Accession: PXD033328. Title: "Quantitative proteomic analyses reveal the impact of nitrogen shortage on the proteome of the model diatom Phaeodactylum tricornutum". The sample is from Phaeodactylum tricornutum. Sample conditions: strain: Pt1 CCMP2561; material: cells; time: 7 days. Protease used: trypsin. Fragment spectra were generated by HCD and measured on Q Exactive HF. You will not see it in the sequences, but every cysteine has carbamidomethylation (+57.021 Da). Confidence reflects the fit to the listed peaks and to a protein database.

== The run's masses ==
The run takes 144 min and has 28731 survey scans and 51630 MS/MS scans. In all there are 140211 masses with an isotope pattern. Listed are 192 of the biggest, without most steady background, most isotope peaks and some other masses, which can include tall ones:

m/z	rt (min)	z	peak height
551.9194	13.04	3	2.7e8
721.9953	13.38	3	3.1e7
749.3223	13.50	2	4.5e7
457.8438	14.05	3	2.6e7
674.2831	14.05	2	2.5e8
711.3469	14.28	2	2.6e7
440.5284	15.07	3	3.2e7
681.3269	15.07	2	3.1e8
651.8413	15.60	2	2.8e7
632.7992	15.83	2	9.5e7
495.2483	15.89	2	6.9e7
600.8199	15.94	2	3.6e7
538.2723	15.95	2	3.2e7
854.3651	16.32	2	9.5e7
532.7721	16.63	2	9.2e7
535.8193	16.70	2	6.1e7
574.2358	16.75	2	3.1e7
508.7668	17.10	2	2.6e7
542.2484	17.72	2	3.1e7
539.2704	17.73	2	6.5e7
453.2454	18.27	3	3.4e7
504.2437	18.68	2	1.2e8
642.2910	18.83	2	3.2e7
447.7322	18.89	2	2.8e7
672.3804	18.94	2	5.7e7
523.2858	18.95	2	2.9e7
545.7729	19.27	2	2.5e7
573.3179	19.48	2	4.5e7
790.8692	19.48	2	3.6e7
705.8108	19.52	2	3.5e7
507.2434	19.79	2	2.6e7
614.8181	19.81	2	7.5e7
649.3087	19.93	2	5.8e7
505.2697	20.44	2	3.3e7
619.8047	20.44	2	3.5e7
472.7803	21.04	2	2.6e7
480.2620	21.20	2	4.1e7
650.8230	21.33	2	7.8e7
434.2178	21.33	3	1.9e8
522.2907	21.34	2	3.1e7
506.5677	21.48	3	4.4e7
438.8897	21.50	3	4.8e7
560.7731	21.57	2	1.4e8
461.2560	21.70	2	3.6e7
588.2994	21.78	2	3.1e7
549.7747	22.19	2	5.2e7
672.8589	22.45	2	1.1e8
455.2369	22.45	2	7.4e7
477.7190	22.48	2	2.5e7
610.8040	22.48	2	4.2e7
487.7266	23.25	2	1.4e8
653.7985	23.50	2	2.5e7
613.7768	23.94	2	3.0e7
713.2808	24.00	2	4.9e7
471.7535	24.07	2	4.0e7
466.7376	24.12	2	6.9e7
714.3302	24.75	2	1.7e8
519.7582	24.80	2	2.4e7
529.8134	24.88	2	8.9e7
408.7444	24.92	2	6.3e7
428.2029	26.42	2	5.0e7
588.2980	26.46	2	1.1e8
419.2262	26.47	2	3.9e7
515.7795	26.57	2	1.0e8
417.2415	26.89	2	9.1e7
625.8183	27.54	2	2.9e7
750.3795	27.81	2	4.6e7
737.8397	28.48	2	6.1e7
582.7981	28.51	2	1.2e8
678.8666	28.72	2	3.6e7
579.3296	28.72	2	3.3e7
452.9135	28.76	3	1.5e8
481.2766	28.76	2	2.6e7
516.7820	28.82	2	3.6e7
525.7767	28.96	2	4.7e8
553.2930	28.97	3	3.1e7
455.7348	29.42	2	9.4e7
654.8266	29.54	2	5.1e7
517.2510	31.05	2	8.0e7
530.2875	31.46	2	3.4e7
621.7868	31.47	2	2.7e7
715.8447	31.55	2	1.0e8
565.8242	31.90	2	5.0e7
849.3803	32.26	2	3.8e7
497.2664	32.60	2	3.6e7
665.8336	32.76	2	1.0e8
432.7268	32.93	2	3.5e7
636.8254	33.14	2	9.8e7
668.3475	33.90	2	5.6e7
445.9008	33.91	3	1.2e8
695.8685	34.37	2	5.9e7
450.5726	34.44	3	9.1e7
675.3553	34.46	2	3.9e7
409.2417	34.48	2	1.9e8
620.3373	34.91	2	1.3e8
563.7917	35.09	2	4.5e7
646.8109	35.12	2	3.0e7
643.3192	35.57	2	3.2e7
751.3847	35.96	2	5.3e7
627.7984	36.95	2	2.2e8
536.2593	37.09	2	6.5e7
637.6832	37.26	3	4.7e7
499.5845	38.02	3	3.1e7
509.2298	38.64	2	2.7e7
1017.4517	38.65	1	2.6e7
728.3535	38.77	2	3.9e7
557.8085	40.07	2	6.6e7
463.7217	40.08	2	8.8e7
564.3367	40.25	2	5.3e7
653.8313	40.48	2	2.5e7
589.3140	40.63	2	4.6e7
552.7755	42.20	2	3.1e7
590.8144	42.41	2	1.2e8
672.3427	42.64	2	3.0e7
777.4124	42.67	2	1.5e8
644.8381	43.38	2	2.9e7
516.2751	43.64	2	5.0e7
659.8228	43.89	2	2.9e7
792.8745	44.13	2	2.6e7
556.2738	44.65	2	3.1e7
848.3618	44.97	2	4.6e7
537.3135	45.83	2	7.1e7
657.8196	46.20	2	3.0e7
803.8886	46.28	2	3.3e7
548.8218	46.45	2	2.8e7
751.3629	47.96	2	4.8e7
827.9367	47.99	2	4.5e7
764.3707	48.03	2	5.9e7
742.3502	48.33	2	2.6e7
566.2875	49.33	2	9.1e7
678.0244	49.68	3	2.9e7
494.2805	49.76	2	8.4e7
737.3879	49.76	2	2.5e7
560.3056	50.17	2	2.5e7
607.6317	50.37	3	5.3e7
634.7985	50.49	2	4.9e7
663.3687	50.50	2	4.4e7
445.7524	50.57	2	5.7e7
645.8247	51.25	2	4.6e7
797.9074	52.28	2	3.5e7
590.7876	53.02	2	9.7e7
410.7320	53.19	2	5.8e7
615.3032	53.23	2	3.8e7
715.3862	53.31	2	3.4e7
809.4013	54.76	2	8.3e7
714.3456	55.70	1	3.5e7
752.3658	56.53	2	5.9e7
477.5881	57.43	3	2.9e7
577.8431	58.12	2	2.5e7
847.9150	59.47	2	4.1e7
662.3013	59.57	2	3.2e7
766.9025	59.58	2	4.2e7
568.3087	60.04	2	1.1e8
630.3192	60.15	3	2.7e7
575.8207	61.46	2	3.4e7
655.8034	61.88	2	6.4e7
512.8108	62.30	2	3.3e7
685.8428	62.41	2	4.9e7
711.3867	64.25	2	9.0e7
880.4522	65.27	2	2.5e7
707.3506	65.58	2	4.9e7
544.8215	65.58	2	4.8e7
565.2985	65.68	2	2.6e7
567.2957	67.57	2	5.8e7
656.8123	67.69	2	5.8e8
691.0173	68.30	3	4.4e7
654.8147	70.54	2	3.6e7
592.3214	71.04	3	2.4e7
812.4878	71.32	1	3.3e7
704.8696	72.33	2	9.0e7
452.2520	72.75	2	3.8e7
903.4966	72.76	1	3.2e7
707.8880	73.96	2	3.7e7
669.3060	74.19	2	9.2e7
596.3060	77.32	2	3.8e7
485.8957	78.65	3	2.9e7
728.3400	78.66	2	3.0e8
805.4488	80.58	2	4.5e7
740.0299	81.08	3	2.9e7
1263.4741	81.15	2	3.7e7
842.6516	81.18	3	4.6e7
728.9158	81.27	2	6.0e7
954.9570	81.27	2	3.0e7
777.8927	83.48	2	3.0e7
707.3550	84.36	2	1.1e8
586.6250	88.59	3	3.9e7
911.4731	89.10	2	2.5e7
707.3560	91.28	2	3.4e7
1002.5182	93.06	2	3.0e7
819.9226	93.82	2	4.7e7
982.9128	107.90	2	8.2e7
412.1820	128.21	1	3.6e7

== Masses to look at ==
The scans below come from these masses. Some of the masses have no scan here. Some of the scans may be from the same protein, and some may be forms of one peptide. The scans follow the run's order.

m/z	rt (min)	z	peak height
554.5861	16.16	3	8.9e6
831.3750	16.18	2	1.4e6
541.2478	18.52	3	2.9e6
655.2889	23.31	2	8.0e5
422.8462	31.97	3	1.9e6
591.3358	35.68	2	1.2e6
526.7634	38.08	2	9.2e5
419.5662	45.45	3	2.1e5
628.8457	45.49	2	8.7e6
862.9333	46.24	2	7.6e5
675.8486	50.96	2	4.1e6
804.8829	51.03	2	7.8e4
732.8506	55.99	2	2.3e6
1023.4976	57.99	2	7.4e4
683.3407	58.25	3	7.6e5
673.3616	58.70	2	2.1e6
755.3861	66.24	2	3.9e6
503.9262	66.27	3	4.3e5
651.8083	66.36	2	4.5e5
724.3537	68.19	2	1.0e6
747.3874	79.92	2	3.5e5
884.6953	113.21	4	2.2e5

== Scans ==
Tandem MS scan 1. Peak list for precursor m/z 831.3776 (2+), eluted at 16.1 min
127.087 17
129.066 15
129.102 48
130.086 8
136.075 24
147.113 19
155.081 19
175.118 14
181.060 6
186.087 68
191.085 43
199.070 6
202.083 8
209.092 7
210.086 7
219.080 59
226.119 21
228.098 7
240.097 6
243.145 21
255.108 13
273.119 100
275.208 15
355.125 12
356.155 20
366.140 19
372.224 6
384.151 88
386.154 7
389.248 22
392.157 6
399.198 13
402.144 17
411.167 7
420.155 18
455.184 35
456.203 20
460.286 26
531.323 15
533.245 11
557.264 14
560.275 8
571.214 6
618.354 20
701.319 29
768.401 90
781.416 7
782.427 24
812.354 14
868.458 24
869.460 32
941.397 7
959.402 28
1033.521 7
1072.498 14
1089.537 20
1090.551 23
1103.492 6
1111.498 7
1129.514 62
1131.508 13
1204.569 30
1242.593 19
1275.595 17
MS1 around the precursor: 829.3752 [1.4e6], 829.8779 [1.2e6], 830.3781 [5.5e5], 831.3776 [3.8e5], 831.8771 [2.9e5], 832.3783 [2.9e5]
Identified fragments:
147.113,y1 +K
399.198,y3 +HD
557.264,y5 +TG
701.319,y7 +GS
959.402,y9 +EE
1072.498,y10 +L
1129.514,y11 +G
1242.593,y12 +L
219.080,b2 +M[+15.9949]A
420.155,b4 +SN
533.245,b5 +L
129.102,y1-H2O
130.086,y1-NH3
812.354,y8-H2O
941.397,y9-H2O
1111.498,y11-H2O
155.081,b2-CH4SO
356.155,b4-CH4SO
402.144,b4-H2O
191.085,a2
392.157,a4
255.108,internal ASN-H2O
273.119,internal ASN
Suggested sequence: M[+15.9949]ASNLGLEEGSTGHDK - 0.99
Protein: Succinate--CoA ligase [ADP-forming] subunit beta, mitochondrial (PHATRDRAFT_26921, B7FXA2)

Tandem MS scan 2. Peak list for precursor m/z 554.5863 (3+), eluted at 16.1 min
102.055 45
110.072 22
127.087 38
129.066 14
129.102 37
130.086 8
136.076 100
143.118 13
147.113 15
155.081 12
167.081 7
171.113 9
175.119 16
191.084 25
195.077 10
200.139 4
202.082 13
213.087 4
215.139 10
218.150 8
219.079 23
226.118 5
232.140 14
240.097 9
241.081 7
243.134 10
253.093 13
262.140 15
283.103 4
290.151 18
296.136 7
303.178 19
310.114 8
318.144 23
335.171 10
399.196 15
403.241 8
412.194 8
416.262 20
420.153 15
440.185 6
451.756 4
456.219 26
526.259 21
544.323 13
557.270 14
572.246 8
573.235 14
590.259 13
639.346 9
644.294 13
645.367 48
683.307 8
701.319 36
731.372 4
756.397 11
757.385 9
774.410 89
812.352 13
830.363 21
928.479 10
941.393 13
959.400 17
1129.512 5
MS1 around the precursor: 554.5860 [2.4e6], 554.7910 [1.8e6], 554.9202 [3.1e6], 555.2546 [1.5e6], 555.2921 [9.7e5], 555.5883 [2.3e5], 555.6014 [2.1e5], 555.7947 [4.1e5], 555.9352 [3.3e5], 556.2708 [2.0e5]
Same neutral mass as scan 1, at another charge and at about the same time. Recurring here: that scan's b2, b4, y1, y3, y5, y7, y9 and y11.
Identified fragments:
147.113,y1 +K
262.140,y2 +D
399.196,y3 +H
456.219,y4 +G
557.270,y5 +T
644.294,y6 +S
701.319,y7 +G
830.363,y8 +E
959.400,y9 +E
1129.512,y11 +GL
219.079,b2 +M[+15.9949]A
420.153,b4 +SN
590.259,b6 +LG
129.102,y1-H2O
130.086,y1-NH3
683.307,y7-H2O
812.352,y8-H2O
941.393,y9-H2O
155.081,b2-CH4SO
526.259,b6-CH4SO
572.246,b6-H2O
573.235,b6-NH3
639.346,b7-CH4SO
191.084,a2
296.136,internal TGH
310.114,internal GHD
102.055,immonium E
110.072,immonium H
Suggested sequence: M[+15.9949]ASNLGLEEGSTGHDK - 0.99
Protein: Succinate--CoA ligase [ADP-forming] subunit beta, mitochondrial (PHATRDRAFT_26921, B7FXA2)

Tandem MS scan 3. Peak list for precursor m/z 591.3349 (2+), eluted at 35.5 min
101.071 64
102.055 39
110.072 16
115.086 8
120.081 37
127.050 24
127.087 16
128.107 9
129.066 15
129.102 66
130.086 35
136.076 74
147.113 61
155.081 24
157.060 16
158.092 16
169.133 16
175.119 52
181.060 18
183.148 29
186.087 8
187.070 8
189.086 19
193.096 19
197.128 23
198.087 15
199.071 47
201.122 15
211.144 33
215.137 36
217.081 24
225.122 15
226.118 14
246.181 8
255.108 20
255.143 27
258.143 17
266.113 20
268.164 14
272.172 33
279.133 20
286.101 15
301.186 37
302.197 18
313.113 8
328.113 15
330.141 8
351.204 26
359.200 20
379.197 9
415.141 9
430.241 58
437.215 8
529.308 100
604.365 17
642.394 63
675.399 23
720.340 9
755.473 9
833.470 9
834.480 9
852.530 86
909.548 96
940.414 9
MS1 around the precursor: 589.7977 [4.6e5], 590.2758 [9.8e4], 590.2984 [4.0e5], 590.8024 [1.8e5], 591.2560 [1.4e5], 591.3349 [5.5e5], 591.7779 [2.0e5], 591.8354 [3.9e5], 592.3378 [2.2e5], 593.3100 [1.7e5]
Identified fragments:
175.119,y1 +R
272.172,y2 +P
359.200,y3 +S
430.241,y4 +A
529.308,y5 +V
642.394,y6 +L
755.473,y7 +L
852.530,y8 +P
909.548,y9 +G
330.141,b4
158.092,y1-NH3
255.143,y2-NH3
127.050,b2-H2O
255.108,b3-H2O
313.113,b4-NH3
258.143,internal VAS
268.164,internal GPL
101.071,immonium Q
Suggested sequence: GSQGPLLVASPR - 0.99
Protein: Succinate--CoA ligase [ADP-forming] subunit beta, mitochondrial (PHATRDRAFT_26921, B7FXA2)

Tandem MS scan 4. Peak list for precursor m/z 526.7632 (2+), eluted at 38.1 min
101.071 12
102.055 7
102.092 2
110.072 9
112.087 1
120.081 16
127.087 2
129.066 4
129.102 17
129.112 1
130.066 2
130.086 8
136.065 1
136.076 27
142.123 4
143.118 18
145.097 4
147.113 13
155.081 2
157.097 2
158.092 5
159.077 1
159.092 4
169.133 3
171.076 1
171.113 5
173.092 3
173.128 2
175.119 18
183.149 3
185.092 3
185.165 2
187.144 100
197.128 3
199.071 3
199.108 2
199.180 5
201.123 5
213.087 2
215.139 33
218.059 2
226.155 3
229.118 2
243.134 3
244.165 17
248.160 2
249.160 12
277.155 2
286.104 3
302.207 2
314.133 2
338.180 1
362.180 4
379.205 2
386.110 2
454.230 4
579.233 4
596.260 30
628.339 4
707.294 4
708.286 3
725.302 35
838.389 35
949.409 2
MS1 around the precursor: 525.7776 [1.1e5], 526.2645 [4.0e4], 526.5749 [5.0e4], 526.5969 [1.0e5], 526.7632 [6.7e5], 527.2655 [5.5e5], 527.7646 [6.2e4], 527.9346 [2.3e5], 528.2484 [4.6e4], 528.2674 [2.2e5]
Identified fragments:
175.119,y1 +R
379.205,y3 +GF
596.260,y5 +GC
725.302,y6 +E
838.389,y7 +I
215.139,b2 +TL
158.092,y1-NH3
362.180,y3-NH3
579.233,y5-NH3
707.294,y6-H2O
197.128,b2-H2O
187.144,a2
218.059,internal GC
243.134,internal IE
102.055,immonium E
112.087,immonium R-NH3
120.081,immonium F
129.112,immonium R
Suggested sequence: TLIEGCGFR - 0.99
Protein: Succinate--CoA ligase [ADP-forming] subunit beta, mitochondrial (PHATRDRAFT_26921, B7FXA2)

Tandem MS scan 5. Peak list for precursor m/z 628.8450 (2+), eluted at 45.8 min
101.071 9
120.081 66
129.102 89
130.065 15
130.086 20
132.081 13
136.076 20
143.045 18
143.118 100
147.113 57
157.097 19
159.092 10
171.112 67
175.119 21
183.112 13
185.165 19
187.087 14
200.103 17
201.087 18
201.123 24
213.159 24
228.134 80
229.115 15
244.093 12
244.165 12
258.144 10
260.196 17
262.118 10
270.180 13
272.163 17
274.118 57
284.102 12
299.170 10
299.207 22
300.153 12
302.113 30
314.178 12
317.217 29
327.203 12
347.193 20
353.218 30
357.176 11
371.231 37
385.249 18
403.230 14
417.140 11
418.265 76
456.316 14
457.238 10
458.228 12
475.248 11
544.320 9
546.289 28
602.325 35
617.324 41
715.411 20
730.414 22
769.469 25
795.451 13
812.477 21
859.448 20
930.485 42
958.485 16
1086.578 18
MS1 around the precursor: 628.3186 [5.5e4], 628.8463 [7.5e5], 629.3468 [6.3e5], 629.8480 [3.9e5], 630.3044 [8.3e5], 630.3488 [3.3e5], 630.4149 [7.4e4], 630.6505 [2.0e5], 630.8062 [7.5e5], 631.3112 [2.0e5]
Identified fragments:
147.113,y1 +K
347.193,y3 +AE
475.248,y4 +Q
546.289,y5 +A
617.324,y6 +A
730.414,y7 +I
859.448,y8 +E
930.485,y9 +A
1086.578,y11 +GV
171.112,b2 +AV
228.134,b3 +G
327.203,b4 +V
129.102,y1-H2O
130.086,y1-NH3
258.144,y2-H2O
457.238,y4-H2O
458.228,y4-NH3
143.118,a2
299.207,a4
300.153,internal VAE
357.176,internal GVAE
101.071,immonium Q
Suggested sequence: AVGVAEIAAQAEK - 0.99
Protein: Succinate--CoA ligase [ADP-forming] subunit beta, mitochondrial (PHATRDRAFT_26921, B7FXA2)

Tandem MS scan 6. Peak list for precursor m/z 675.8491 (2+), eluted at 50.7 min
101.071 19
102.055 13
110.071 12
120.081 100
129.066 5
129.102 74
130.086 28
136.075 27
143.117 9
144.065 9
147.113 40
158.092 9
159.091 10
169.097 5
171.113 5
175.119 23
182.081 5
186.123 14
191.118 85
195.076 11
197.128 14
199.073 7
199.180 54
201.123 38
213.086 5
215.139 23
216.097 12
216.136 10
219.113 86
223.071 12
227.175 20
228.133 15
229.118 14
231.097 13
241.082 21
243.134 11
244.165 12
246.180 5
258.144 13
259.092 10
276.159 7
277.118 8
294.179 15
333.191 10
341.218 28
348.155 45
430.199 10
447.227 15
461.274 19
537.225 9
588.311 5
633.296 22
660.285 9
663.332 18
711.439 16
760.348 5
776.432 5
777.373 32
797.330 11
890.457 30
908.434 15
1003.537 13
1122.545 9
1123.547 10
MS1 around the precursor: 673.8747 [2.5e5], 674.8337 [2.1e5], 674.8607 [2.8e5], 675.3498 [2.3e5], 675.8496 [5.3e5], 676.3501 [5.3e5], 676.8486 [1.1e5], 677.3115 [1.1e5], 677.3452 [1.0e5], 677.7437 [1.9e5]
Identified fragments:
147.113,y1 +K
246.180,y2 +V
461.274,y4 +SQ
663.332,y6 +SD
777.373,y7 +N
890.457,y8 +L
1003.537,y9 +I
219.113,b2 +AF
348.155,b3 +E
129.102,y1-H2O
130.086,y1-NH3
760.348,y7-NH3
191.118,a2
199.180,internal IL-CO
215.139,internal EI-CO
216.097,internal SQ
227.175,internal IL
228.133,internal LN
243.134,internal EI
277.118,internal FE
341.218,internal ILN
101.071,immonium Q
102.055,immonium E
120.081,immonium F
Suggested sequence: AFEILNSDSQVK - 0.99
Protein: Succinate--CoA ligase [ADP-forming] subunit beta, mitochondrial (PHATRDRAFT_26921, B7FXA2)

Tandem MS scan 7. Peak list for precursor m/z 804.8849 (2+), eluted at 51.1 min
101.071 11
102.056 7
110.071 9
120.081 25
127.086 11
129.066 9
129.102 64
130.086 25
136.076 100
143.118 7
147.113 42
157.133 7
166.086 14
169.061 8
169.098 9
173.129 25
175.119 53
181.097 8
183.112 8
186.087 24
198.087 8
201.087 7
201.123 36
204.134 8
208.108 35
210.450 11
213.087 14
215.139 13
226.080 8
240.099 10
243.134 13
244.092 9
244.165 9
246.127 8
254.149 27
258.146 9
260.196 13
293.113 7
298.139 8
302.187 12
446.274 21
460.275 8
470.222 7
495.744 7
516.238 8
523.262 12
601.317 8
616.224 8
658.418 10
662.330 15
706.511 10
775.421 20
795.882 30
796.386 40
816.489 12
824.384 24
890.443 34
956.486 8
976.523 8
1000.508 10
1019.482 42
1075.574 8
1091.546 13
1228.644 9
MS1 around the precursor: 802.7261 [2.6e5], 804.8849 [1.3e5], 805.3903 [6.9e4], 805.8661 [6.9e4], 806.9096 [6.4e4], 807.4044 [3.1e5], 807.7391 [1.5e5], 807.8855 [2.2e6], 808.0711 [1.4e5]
Identified fragments:
175.119,y1 +R
446.274,y4 +GTL
658.418,y6 +LV
816.489,y8 +GT
976.523,y9 +C
1091.546,y10 +D
208.108,b2-H2O
616.224,b5-NH3
101.071,a1
795.882,parent-H2O^2
258.146,internal VGT
102.056,immonium E
136.076,immonium Y
796.386,parent-H2O^2+i
Suggested sequence: QPYEDCGTLVGTLR - 0.90
Protein: Uncharacterized protein (PHATRDRAFT_bd1697, B7S468)

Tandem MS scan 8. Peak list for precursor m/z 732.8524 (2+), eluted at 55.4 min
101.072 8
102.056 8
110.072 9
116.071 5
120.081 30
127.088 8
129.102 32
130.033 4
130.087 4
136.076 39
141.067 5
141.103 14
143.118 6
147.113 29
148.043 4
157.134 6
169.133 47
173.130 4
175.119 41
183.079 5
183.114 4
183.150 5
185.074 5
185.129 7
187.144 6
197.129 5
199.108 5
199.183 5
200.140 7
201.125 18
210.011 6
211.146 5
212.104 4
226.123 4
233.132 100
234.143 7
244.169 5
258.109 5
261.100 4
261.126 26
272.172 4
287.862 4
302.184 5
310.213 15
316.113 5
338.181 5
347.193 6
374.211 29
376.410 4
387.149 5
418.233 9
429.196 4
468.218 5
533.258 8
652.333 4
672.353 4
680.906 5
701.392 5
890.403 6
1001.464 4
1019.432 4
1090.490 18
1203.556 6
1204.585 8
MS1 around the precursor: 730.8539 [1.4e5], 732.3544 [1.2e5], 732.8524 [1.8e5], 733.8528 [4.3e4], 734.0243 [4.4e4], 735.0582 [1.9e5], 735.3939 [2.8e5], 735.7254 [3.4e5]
Identified fragments:
147.113,y1 +K
347.193,y3 +AE
418.233,y4 +A
533.258,y5 +D
890.403,y8 +DLE
1090.490,y10 +AE
261.126,b2 +M[+15.9949]I
374.211,b3 +L
129.102,y1-H2O
130.087,y1-NH3
197.129,b2-CH4SO
310.213,b3-CH4SO
233.132,a2
258.109,internal DAA
316.113,internal AED
387.149,internal EDAA
429.196,internal LAED
102.056,immonium E
Suggested sequence: M[+15.9949]ILAEDLEDAAEK picked at isotope +1 - 0.99
Protein: Succinate--CoA ligase [ADP-forming] subunit beta, mitochondrial (PHATRDRAFT_26921, B7FXA2)

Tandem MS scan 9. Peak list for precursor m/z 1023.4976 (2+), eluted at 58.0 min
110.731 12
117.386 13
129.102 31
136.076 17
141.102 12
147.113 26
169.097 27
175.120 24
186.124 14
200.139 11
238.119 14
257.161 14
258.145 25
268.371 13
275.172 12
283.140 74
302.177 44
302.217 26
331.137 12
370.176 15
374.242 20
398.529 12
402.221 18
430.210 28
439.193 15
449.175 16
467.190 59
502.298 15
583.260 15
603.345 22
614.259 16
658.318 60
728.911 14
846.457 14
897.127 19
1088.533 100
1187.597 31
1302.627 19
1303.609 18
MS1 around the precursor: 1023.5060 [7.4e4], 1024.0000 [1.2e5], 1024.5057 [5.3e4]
Identified fragments:
147.113,y1 +K
275.172,y2 +Q
374.242,y3 +V
502.298,y4 +Q
603.345,y5 +T
1088.533,y11
1187.597,y12 +V
1302.627,y13 +D
370.176,b5
129.102,y1-H2O
257.161,y2-H2O
258.145,y2-NH3
467.190,b6-NH3
614.259,b7-NH3
283.140,internal PAN
430.210,internal PANF
658.318,internal PANFLD
Suggested sequence: GGSPANFLDVGGGANETQVQK - 0.90
Protein: Succinate--CoA ligase [ADP-forming] subunit beta, mitochondrial (PHATRDRAFT_26921, B7FXA2)

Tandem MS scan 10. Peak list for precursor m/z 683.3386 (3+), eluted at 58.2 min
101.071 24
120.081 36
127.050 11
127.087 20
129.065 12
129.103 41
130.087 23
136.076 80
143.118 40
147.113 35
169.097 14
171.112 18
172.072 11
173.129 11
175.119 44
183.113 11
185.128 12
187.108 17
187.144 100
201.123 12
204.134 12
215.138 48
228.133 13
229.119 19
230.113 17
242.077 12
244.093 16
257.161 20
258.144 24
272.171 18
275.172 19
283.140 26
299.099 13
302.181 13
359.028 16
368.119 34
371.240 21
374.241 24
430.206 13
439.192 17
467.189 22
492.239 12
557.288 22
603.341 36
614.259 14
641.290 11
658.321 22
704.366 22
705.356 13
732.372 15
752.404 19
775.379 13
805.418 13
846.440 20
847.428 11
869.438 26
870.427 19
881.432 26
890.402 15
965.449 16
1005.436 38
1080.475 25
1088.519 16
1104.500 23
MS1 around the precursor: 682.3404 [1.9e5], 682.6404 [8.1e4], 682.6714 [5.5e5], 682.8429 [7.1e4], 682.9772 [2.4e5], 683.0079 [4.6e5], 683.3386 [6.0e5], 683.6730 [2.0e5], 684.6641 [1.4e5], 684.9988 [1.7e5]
Identified fragments:
147.113,y1 +K
275.172,y2 +Q
374.241,y3 +V
603.341,y5 +TQ
302.181,y5^2
846.440,y7 +NE
1088.519,y11
129.103,y1-H2O
130.087,y1-NH3
257.161,y2-H2O
258.144,y2-NH3
467.189,b6-NH3
614.259,b7-NH3
101.071,immonium Q
120.081,immonium F
Suggested sequence: GGSPANFLDVGGGANETQVQK picked at isotope +2 - 0.90
Protein: Succinate--CoA ligase [ADP-forming] subunit beta, mitochondrial (PHATRDRAFT_26921, B7FXA2)

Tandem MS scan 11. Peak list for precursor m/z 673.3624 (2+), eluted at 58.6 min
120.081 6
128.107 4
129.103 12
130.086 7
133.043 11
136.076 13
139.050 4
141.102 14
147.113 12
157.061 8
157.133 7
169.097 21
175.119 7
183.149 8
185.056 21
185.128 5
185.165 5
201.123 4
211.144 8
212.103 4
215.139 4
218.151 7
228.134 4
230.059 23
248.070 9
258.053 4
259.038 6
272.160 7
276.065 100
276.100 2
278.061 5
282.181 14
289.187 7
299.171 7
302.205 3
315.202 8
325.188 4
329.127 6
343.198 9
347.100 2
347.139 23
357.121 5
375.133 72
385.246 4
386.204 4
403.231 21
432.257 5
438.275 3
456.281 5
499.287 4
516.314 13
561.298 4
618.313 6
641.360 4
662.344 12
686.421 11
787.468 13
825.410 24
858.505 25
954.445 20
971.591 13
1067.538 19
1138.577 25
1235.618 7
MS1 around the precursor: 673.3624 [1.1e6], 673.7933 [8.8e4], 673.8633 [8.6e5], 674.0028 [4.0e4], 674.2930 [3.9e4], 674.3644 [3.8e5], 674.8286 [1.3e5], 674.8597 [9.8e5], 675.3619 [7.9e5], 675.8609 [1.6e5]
Identified fragments:
147.113,y1 +K
218.151,y2 +A
289.187,y3 +A
403.231,y4 +N
516.314,y5 +I
315.202,y6^2 +I
686.421,y7 +G
787.468,y8 +T
858.505,y9 +A
971.591,y10 +I
276.065,b2 +CD
375.133,b3 +V
129.103,y1-H2O
130.086,y1-NH3
201.123,y2-NH3
272.160,y3-NH3
386.204,y4-NH3
499.287,y5-NH3
258.053,b2-H2O
357.121,b3-H2O
133.043,a1
248.070,a2
347.139,a3
157.133,internal IA-CO
185.128,internal IA
228.134,internal IN
299.171,internal INA
343.198,internal IATG
385.246,internal VIAT
Suggested sequence: CDVIATGIINAAK - 0.99
Protein: Succinate--CoA ligase [ADP-forming] subunit beta, mitochondrial (PHATRDRAFT_26921, B7FXA2)

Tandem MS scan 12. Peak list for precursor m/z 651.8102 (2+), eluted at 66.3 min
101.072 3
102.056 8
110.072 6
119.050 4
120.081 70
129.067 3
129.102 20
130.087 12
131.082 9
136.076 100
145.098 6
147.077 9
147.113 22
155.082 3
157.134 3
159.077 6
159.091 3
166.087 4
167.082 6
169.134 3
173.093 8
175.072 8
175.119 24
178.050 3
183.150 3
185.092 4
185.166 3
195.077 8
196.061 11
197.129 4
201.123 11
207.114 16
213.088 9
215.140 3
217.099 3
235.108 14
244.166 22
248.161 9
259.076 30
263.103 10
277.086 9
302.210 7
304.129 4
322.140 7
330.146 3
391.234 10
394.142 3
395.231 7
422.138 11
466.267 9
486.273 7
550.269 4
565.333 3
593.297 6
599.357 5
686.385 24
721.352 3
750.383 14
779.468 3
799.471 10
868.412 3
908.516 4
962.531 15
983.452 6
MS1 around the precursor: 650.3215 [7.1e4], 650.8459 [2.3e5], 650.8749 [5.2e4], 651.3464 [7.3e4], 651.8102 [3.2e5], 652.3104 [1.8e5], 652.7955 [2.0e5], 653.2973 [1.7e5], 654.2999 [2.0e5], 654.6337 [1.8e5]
Identified fragments:
175.119,y1 +R
550.269,y4 +LM[+15.9949]D
750.383,y6 +SI
277.086,b2 +EM[+15.9949]
686.385,y6-CH4SO
799.471,y7-CH4SO
962.531,y8-CH4SO
213.088,b2-CH4SO
259.076,b2-H2O
422.138,b3-H2O
102.056,a1
136.076,immonium Y
Suggested sequence: EM[+15.9949]YLSILM[+15.9949]DR - 0.90
Protein: Succinate--CoA ligase [ADP-forming] subunit beta, mitochondrial (PHATRDRAFT_26921, B7FXA2)
Likely interfering peptide: SSFDFQSDFPK [z=2] - y1 147.113, b2 175.072, y2 244.166, b3 322.140, y3 391.234, y5 593.297, y6 721.352, y8 983.452

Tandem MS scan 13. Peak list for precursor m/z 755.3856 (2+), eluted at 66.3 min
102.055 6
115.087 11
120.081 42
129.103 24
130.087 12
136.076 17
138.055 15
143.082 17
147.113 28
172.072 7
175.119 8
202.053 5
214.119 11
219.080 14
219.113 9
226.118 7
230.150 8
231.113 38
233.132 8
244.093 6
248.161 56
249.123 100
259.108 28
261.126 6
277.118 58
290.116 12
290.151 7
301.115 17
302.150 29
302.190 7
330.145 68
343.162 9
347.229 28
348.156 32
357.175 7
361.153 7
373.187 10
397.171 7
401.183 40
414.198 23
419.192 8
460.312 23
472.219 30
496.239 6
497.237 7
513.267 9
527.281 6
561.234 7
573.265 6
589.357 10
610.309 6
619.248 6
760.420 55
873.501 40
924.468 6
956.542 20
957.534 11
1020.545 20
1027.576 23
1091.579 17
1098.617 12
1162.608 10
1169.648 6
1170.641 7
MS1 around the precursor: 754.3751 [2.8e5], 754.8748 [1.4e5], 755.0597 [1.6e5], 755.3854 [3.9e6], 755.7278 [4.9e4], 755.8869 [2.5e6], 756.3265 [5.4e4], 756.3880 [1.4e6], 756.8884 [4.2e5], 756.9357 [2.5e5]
Identified fragments:
147.113,y1 +K
248.161,y2 +T
347.229,y3 +V
460.312,y4 +L
589.357,y5 +E
760.420,y7 +GN
873.501,y8 +L
1020.545,y9 +M[+15.9949]
1091.579,y10 +A
1162.608,y11 +A
277.118,b2 +EF
348.156,b3 +A
419.192,b4 +A
129.103,y1-H2O
130.087,y1-NH3
230.150,y2-H2O
956.542,y9-CH4SO
1027.576,y10-CH4SO
1098.617,y11-CH4SO
1169.648,y12-CH4SO
259.108,b2-H2O
330.145,b3-H2O
401.183,b4-H2O
472.219,b5-H2O
573.265,b6-CH4SO
102.055,a1
249.123,a2
115.087,internal AA-CO
143.082,internal AA
172.072,internal GN
214.119,internal AAA
219.080,internal AM[+15.9949]
219.113,internal FA
233.132,internal M[+15.9949]L-CO
244.093,internal NE
261.126,internal M[+15.9949]L
290.116,internal AAM[+15.9949]
290.151,internal FAA
301.115,internal GNE
357.175,internal NEL
361.153,internal AAAM[+15.9949]
414.198,internal LGNE
120.081,immonium F
Suggested sequence: EFAAAM[+15.9949]LGNELVTK - 0.99
Protein: Succinate--CoA ligase [ADP-forming] subunit beta, mitochondrial (PHATRDRAFT_26921, B7FXA2)

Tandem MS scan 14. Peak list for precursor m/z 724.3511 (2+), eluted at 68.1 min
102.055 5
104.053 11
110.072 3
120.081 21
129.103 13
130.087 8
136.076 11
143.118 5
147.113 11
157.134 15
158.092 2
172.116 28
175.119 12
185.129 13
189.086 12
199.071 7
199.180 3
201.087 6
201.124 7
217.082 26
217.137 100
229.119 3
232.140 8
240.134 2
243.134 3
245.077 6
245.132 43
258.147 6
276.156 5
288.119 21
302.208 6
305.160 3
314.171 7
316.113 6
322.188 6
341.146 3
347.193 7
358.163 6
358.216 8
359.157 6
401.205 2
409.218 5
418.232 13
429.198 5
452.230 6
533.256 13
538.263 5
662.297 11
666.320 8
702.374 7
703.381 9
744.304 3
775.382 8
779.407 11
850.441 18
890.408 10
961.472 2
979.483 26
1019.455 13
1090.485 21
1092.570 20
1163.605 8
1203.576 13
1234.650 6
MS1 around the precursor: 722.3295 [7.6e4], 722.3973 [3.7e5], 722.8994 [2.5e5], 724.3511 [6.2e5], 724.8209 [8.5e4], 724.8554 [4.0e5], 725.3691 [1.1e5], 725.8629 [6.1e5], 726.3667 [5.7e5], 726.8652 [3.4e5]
Identified fragments:
147.113,y1 +K
276.156,y2 +E
347.193,y3 +A
418.232,y4 +A
533.256,y5 +D
662.297,y6 +E
775.382,y7 +L
890.408,y8 +D
1019.455,y9 +E
1090.485,y10 +A
1203.576,y11 +L
245.132,b2 +MI
358.216,b3 +L
129.103,y1-H2O
130.087,y1-NH3
258.147,y2-H2O
401.205,y4-NH3
217.137,a2
157.134,internal LA-CO
185.129,internal LA
201.087,internal AE
201.124,internal DL-CO
217.082,internal ED-CO
229.119,internal DL
243.134,internal LE
245.077,internal ED
314.171,internal LAE
316.113,internal AED
358.163,internal EDL
429.198,internal LAED
102.055,immonium E
104.053,immonium M
Suggested sequence: MILAEDLEDAAEK - 0.99
Protein: Succinate--CoA ligase [ADP-forming] subunit beta, mitochondrial (PHATRDRAFT_26921, B7FXA2)

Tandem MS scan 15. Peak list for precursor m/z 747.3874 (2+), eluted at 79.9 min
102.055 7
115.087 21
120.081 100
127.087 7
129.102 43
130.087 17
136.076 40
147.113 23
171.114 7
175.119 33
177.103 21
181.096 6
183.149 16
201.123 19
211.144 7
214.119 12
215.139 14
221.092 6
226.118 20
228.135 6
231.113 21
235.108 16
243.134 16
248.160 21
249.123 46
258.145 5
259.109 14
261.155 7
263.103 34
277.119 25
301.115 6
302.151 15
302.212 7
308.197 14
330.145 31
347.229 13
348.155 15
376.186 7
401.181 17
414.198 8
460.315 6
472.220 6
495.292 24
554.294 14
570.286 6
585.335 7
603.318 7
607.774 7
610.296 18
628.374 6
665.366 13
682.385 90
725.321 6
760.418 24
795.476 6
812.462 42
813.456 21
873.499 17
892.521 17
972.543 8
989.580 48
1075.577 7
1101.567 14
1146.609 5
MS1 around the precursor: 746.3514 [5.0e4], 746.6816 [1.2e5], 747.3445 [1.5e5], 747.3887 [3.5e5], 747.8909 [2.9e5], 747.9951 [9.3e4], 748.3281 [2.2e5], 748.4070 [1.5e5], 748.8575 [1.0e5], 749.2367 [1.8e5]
Compared with scan 13, the neutral mass is about 16.00 Da lighter. Shared peaks include that scan's b2, b3, y1, y2, y3, y4, y7 and y8. Shifted by that mass: scan 13's y10 to 1075.577, y11 to 1146.609.
Identified fragments:
147.113,y1 +K
248.160,y2 +T
347.229,y3 +V
460.315,y4 +L
760.418,y7 +GNE
873.499,y8 +L
1075.577,y10 +AM
1146.609,y11 +A
277.119,b2 +EF
348.155,b3 +A
129.102,y1-H2O
130.087,y1-NH3
259.109,b2-H2O
330.145,b3-H2O
401.181,b4-H2O
472.220,b5-H2O
102.055,a1
249.123,a2
214.119,internal AAA
301.115,internal GNE
302.151,internal MLG
414.198,internal LGNE
120.081,immonium F
Suggested sequence: EFAAAMLGNELVTK - 0.99
Protein: Succinate--CoA ligase [ADP-forming] subunit beta, mitochondrial (PHATRDRAFT_26921, B7FXA2)

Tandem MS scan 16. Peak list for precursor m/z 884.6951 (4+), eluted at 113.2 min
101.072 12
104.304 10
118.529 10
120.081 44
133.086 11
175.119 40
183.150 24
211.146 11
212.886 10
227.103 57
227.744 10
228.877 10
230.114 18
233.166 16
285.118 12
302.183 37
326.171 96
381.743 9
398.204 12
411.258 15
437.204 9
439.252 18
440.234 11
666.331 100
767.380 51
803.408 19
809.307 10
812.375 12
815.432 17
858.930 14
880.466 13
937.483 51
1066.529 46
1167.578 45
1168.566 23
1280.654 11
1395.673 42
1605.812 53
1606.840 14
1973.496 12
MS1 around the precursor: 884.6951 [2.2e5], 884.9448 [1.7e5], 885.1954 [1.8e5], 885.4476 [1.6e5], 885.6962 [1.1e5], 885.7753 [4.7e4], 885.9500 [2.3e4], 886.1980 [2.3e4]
Identified fragments:
175.119,y1 +R
440.234,y4 +GAH
666.331,y6 +PE
767.380,y7 +T
880.466,y8 +L
937.483,y9 +G
1066.529,y10 +E
1167.578,y11 +T
1280.654,y12 +I
1395.673,y13 +D
1605.812,y15 +PI
803.408,y15^2
858.930,y16-NH3^2
285.118,b4-H2O
398.204,b5-H2O
812.375,b9-H2O
183.150,internal PI-CO
211.146,internal PI
227.103,internal PE
230.114,internal TQ
326.171,internal PEV
439.252,internal PEVI
101.072,immonium Q
120.081,immonium F
Suggested sequence: GGTSIEDVAATNPEVIFTQPIDITEGLTPEGAHR - 0.90
Protein: Succinate--CoA ligase [ADP-forming] subunit beta, mitochondrial (PHATRDRAFT_26921, B7FXA2)

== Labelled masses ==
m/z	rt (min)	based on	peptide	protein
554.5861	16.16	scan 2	M[+15.9949]ASNLGLEEGSTGHDK	Succinate--CoA ligase [ADP-forming] subunit beta, mitochondrial (B7FXA2)
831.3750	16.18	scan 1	M[+15.9949]ASNLGLEEGSTGHDK	Succinate--CoA ligase [ADP-forming] subunit beta, mitochondrial (B7FXA2)
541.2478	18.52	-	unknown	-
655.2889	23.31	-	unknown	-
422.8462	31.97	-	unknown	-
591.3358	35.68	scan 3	GSQGPLLVASPR	Succinate--CoA ligase [ADP-forming] subunit beta, mitochondrial (B7FXA2)
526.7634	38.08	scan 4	TLIEGCGFR	Succinate--CoA ligase [ADP-forming] subunit beta, mitochondrial (B7FXA2)
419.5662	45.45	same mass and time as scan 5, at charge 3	AVGVAEIAAQAEK	Succinate--CoA ligase [ADP-forming] subunit beta, mitochondrial (B7FXA2)
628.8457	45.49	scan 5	AVGVAEIAAQAEK	Succinate--CoA ligase [ADP-forming] subunit beta, mitochondrial (B7FXA2)
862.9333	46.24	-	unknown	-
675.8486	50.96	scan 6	AFEILNSDSQVK	Succinate--CoA ligase [ADP-forming] subunit beta, mitochondrial (B7FXA2)
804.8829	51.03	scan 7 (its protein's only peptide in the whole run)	QPYEDCGTLVGTLR	Uncharacterized protein (B7S468) (rests on one peptide)
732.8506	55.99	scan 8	M[+15.9949]ILAEDLEDAAEK picked at isotope +1	Succinate--CoA ligase [ADP-forming] subunit beta, mitochondrial (B7FXA2)
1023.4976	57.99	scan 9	GGSPANFLDVGGGANETQVQK	Succinate--CoA ligase [ADP-forming] subunit beta, mitochondrial (B7FXA2)
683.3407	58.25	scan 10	GGSPANFLDVGGGANETQVQK picked at isotope +2	Succinate--CoA ligase [ADP-forming] subunit beta, mitochondrial (B7FXA2)
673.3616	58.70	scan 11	CDVIATGIINAAK	Succinate--CoA ligase [ADP-forming] subunit beta, mitochondrial (B7FXA2)
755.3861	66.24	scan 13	EFAAAM[+15.9949]LGNELVTK	Succinate--CoA ligase [ADP-forming] subunit beta, mitochondrial (B7FXA2)
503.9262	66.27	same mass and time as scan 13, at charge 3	EFAAAM[+15.9949]LGNELVTK	Succinate--CoA ligase [ADP-forming] subunit beta, mitochondrial (B7FXA2)
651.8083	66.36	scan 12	EM[+15.9949]YLSILM[+15.9949]DR	Succinate--CoA ligase [ADP-forming] subunit beta, mitochondrial (B7FXA2)
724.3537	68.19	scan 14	MILAEDLEDAAEK	Succinate--CoA ligase [ADP-forming] subunit beta, mitochondrial (B7FXA2)
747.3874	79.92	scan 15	EFAAAMLGNELVTK	Succinate--CoA ligase [ADP-forming] subunit beta, mitochondrial (B7FXA2)
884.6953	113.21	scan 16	GGTSIEDVAATNPEVIFTQPIDITEGLTPEGAHR	Succinate--CoA ligase [ADP-forming] subunit beta, mitochondrial (B7FXA2)

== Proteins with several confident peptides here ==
- Scans 1, 2, 3, 4, 5, 6, 8, 9, 10, 11, 12, 13, 14, 15 and 16: 11 peptides of Succinate--CoA ligase [ADP-forming] subunit beta, mitochondrial (PHATRDRAFT_26921, B7FXA2). These scans cover residues 108-121, 143-214, 318-350, 363-375 and 397-431 of its 443 residues.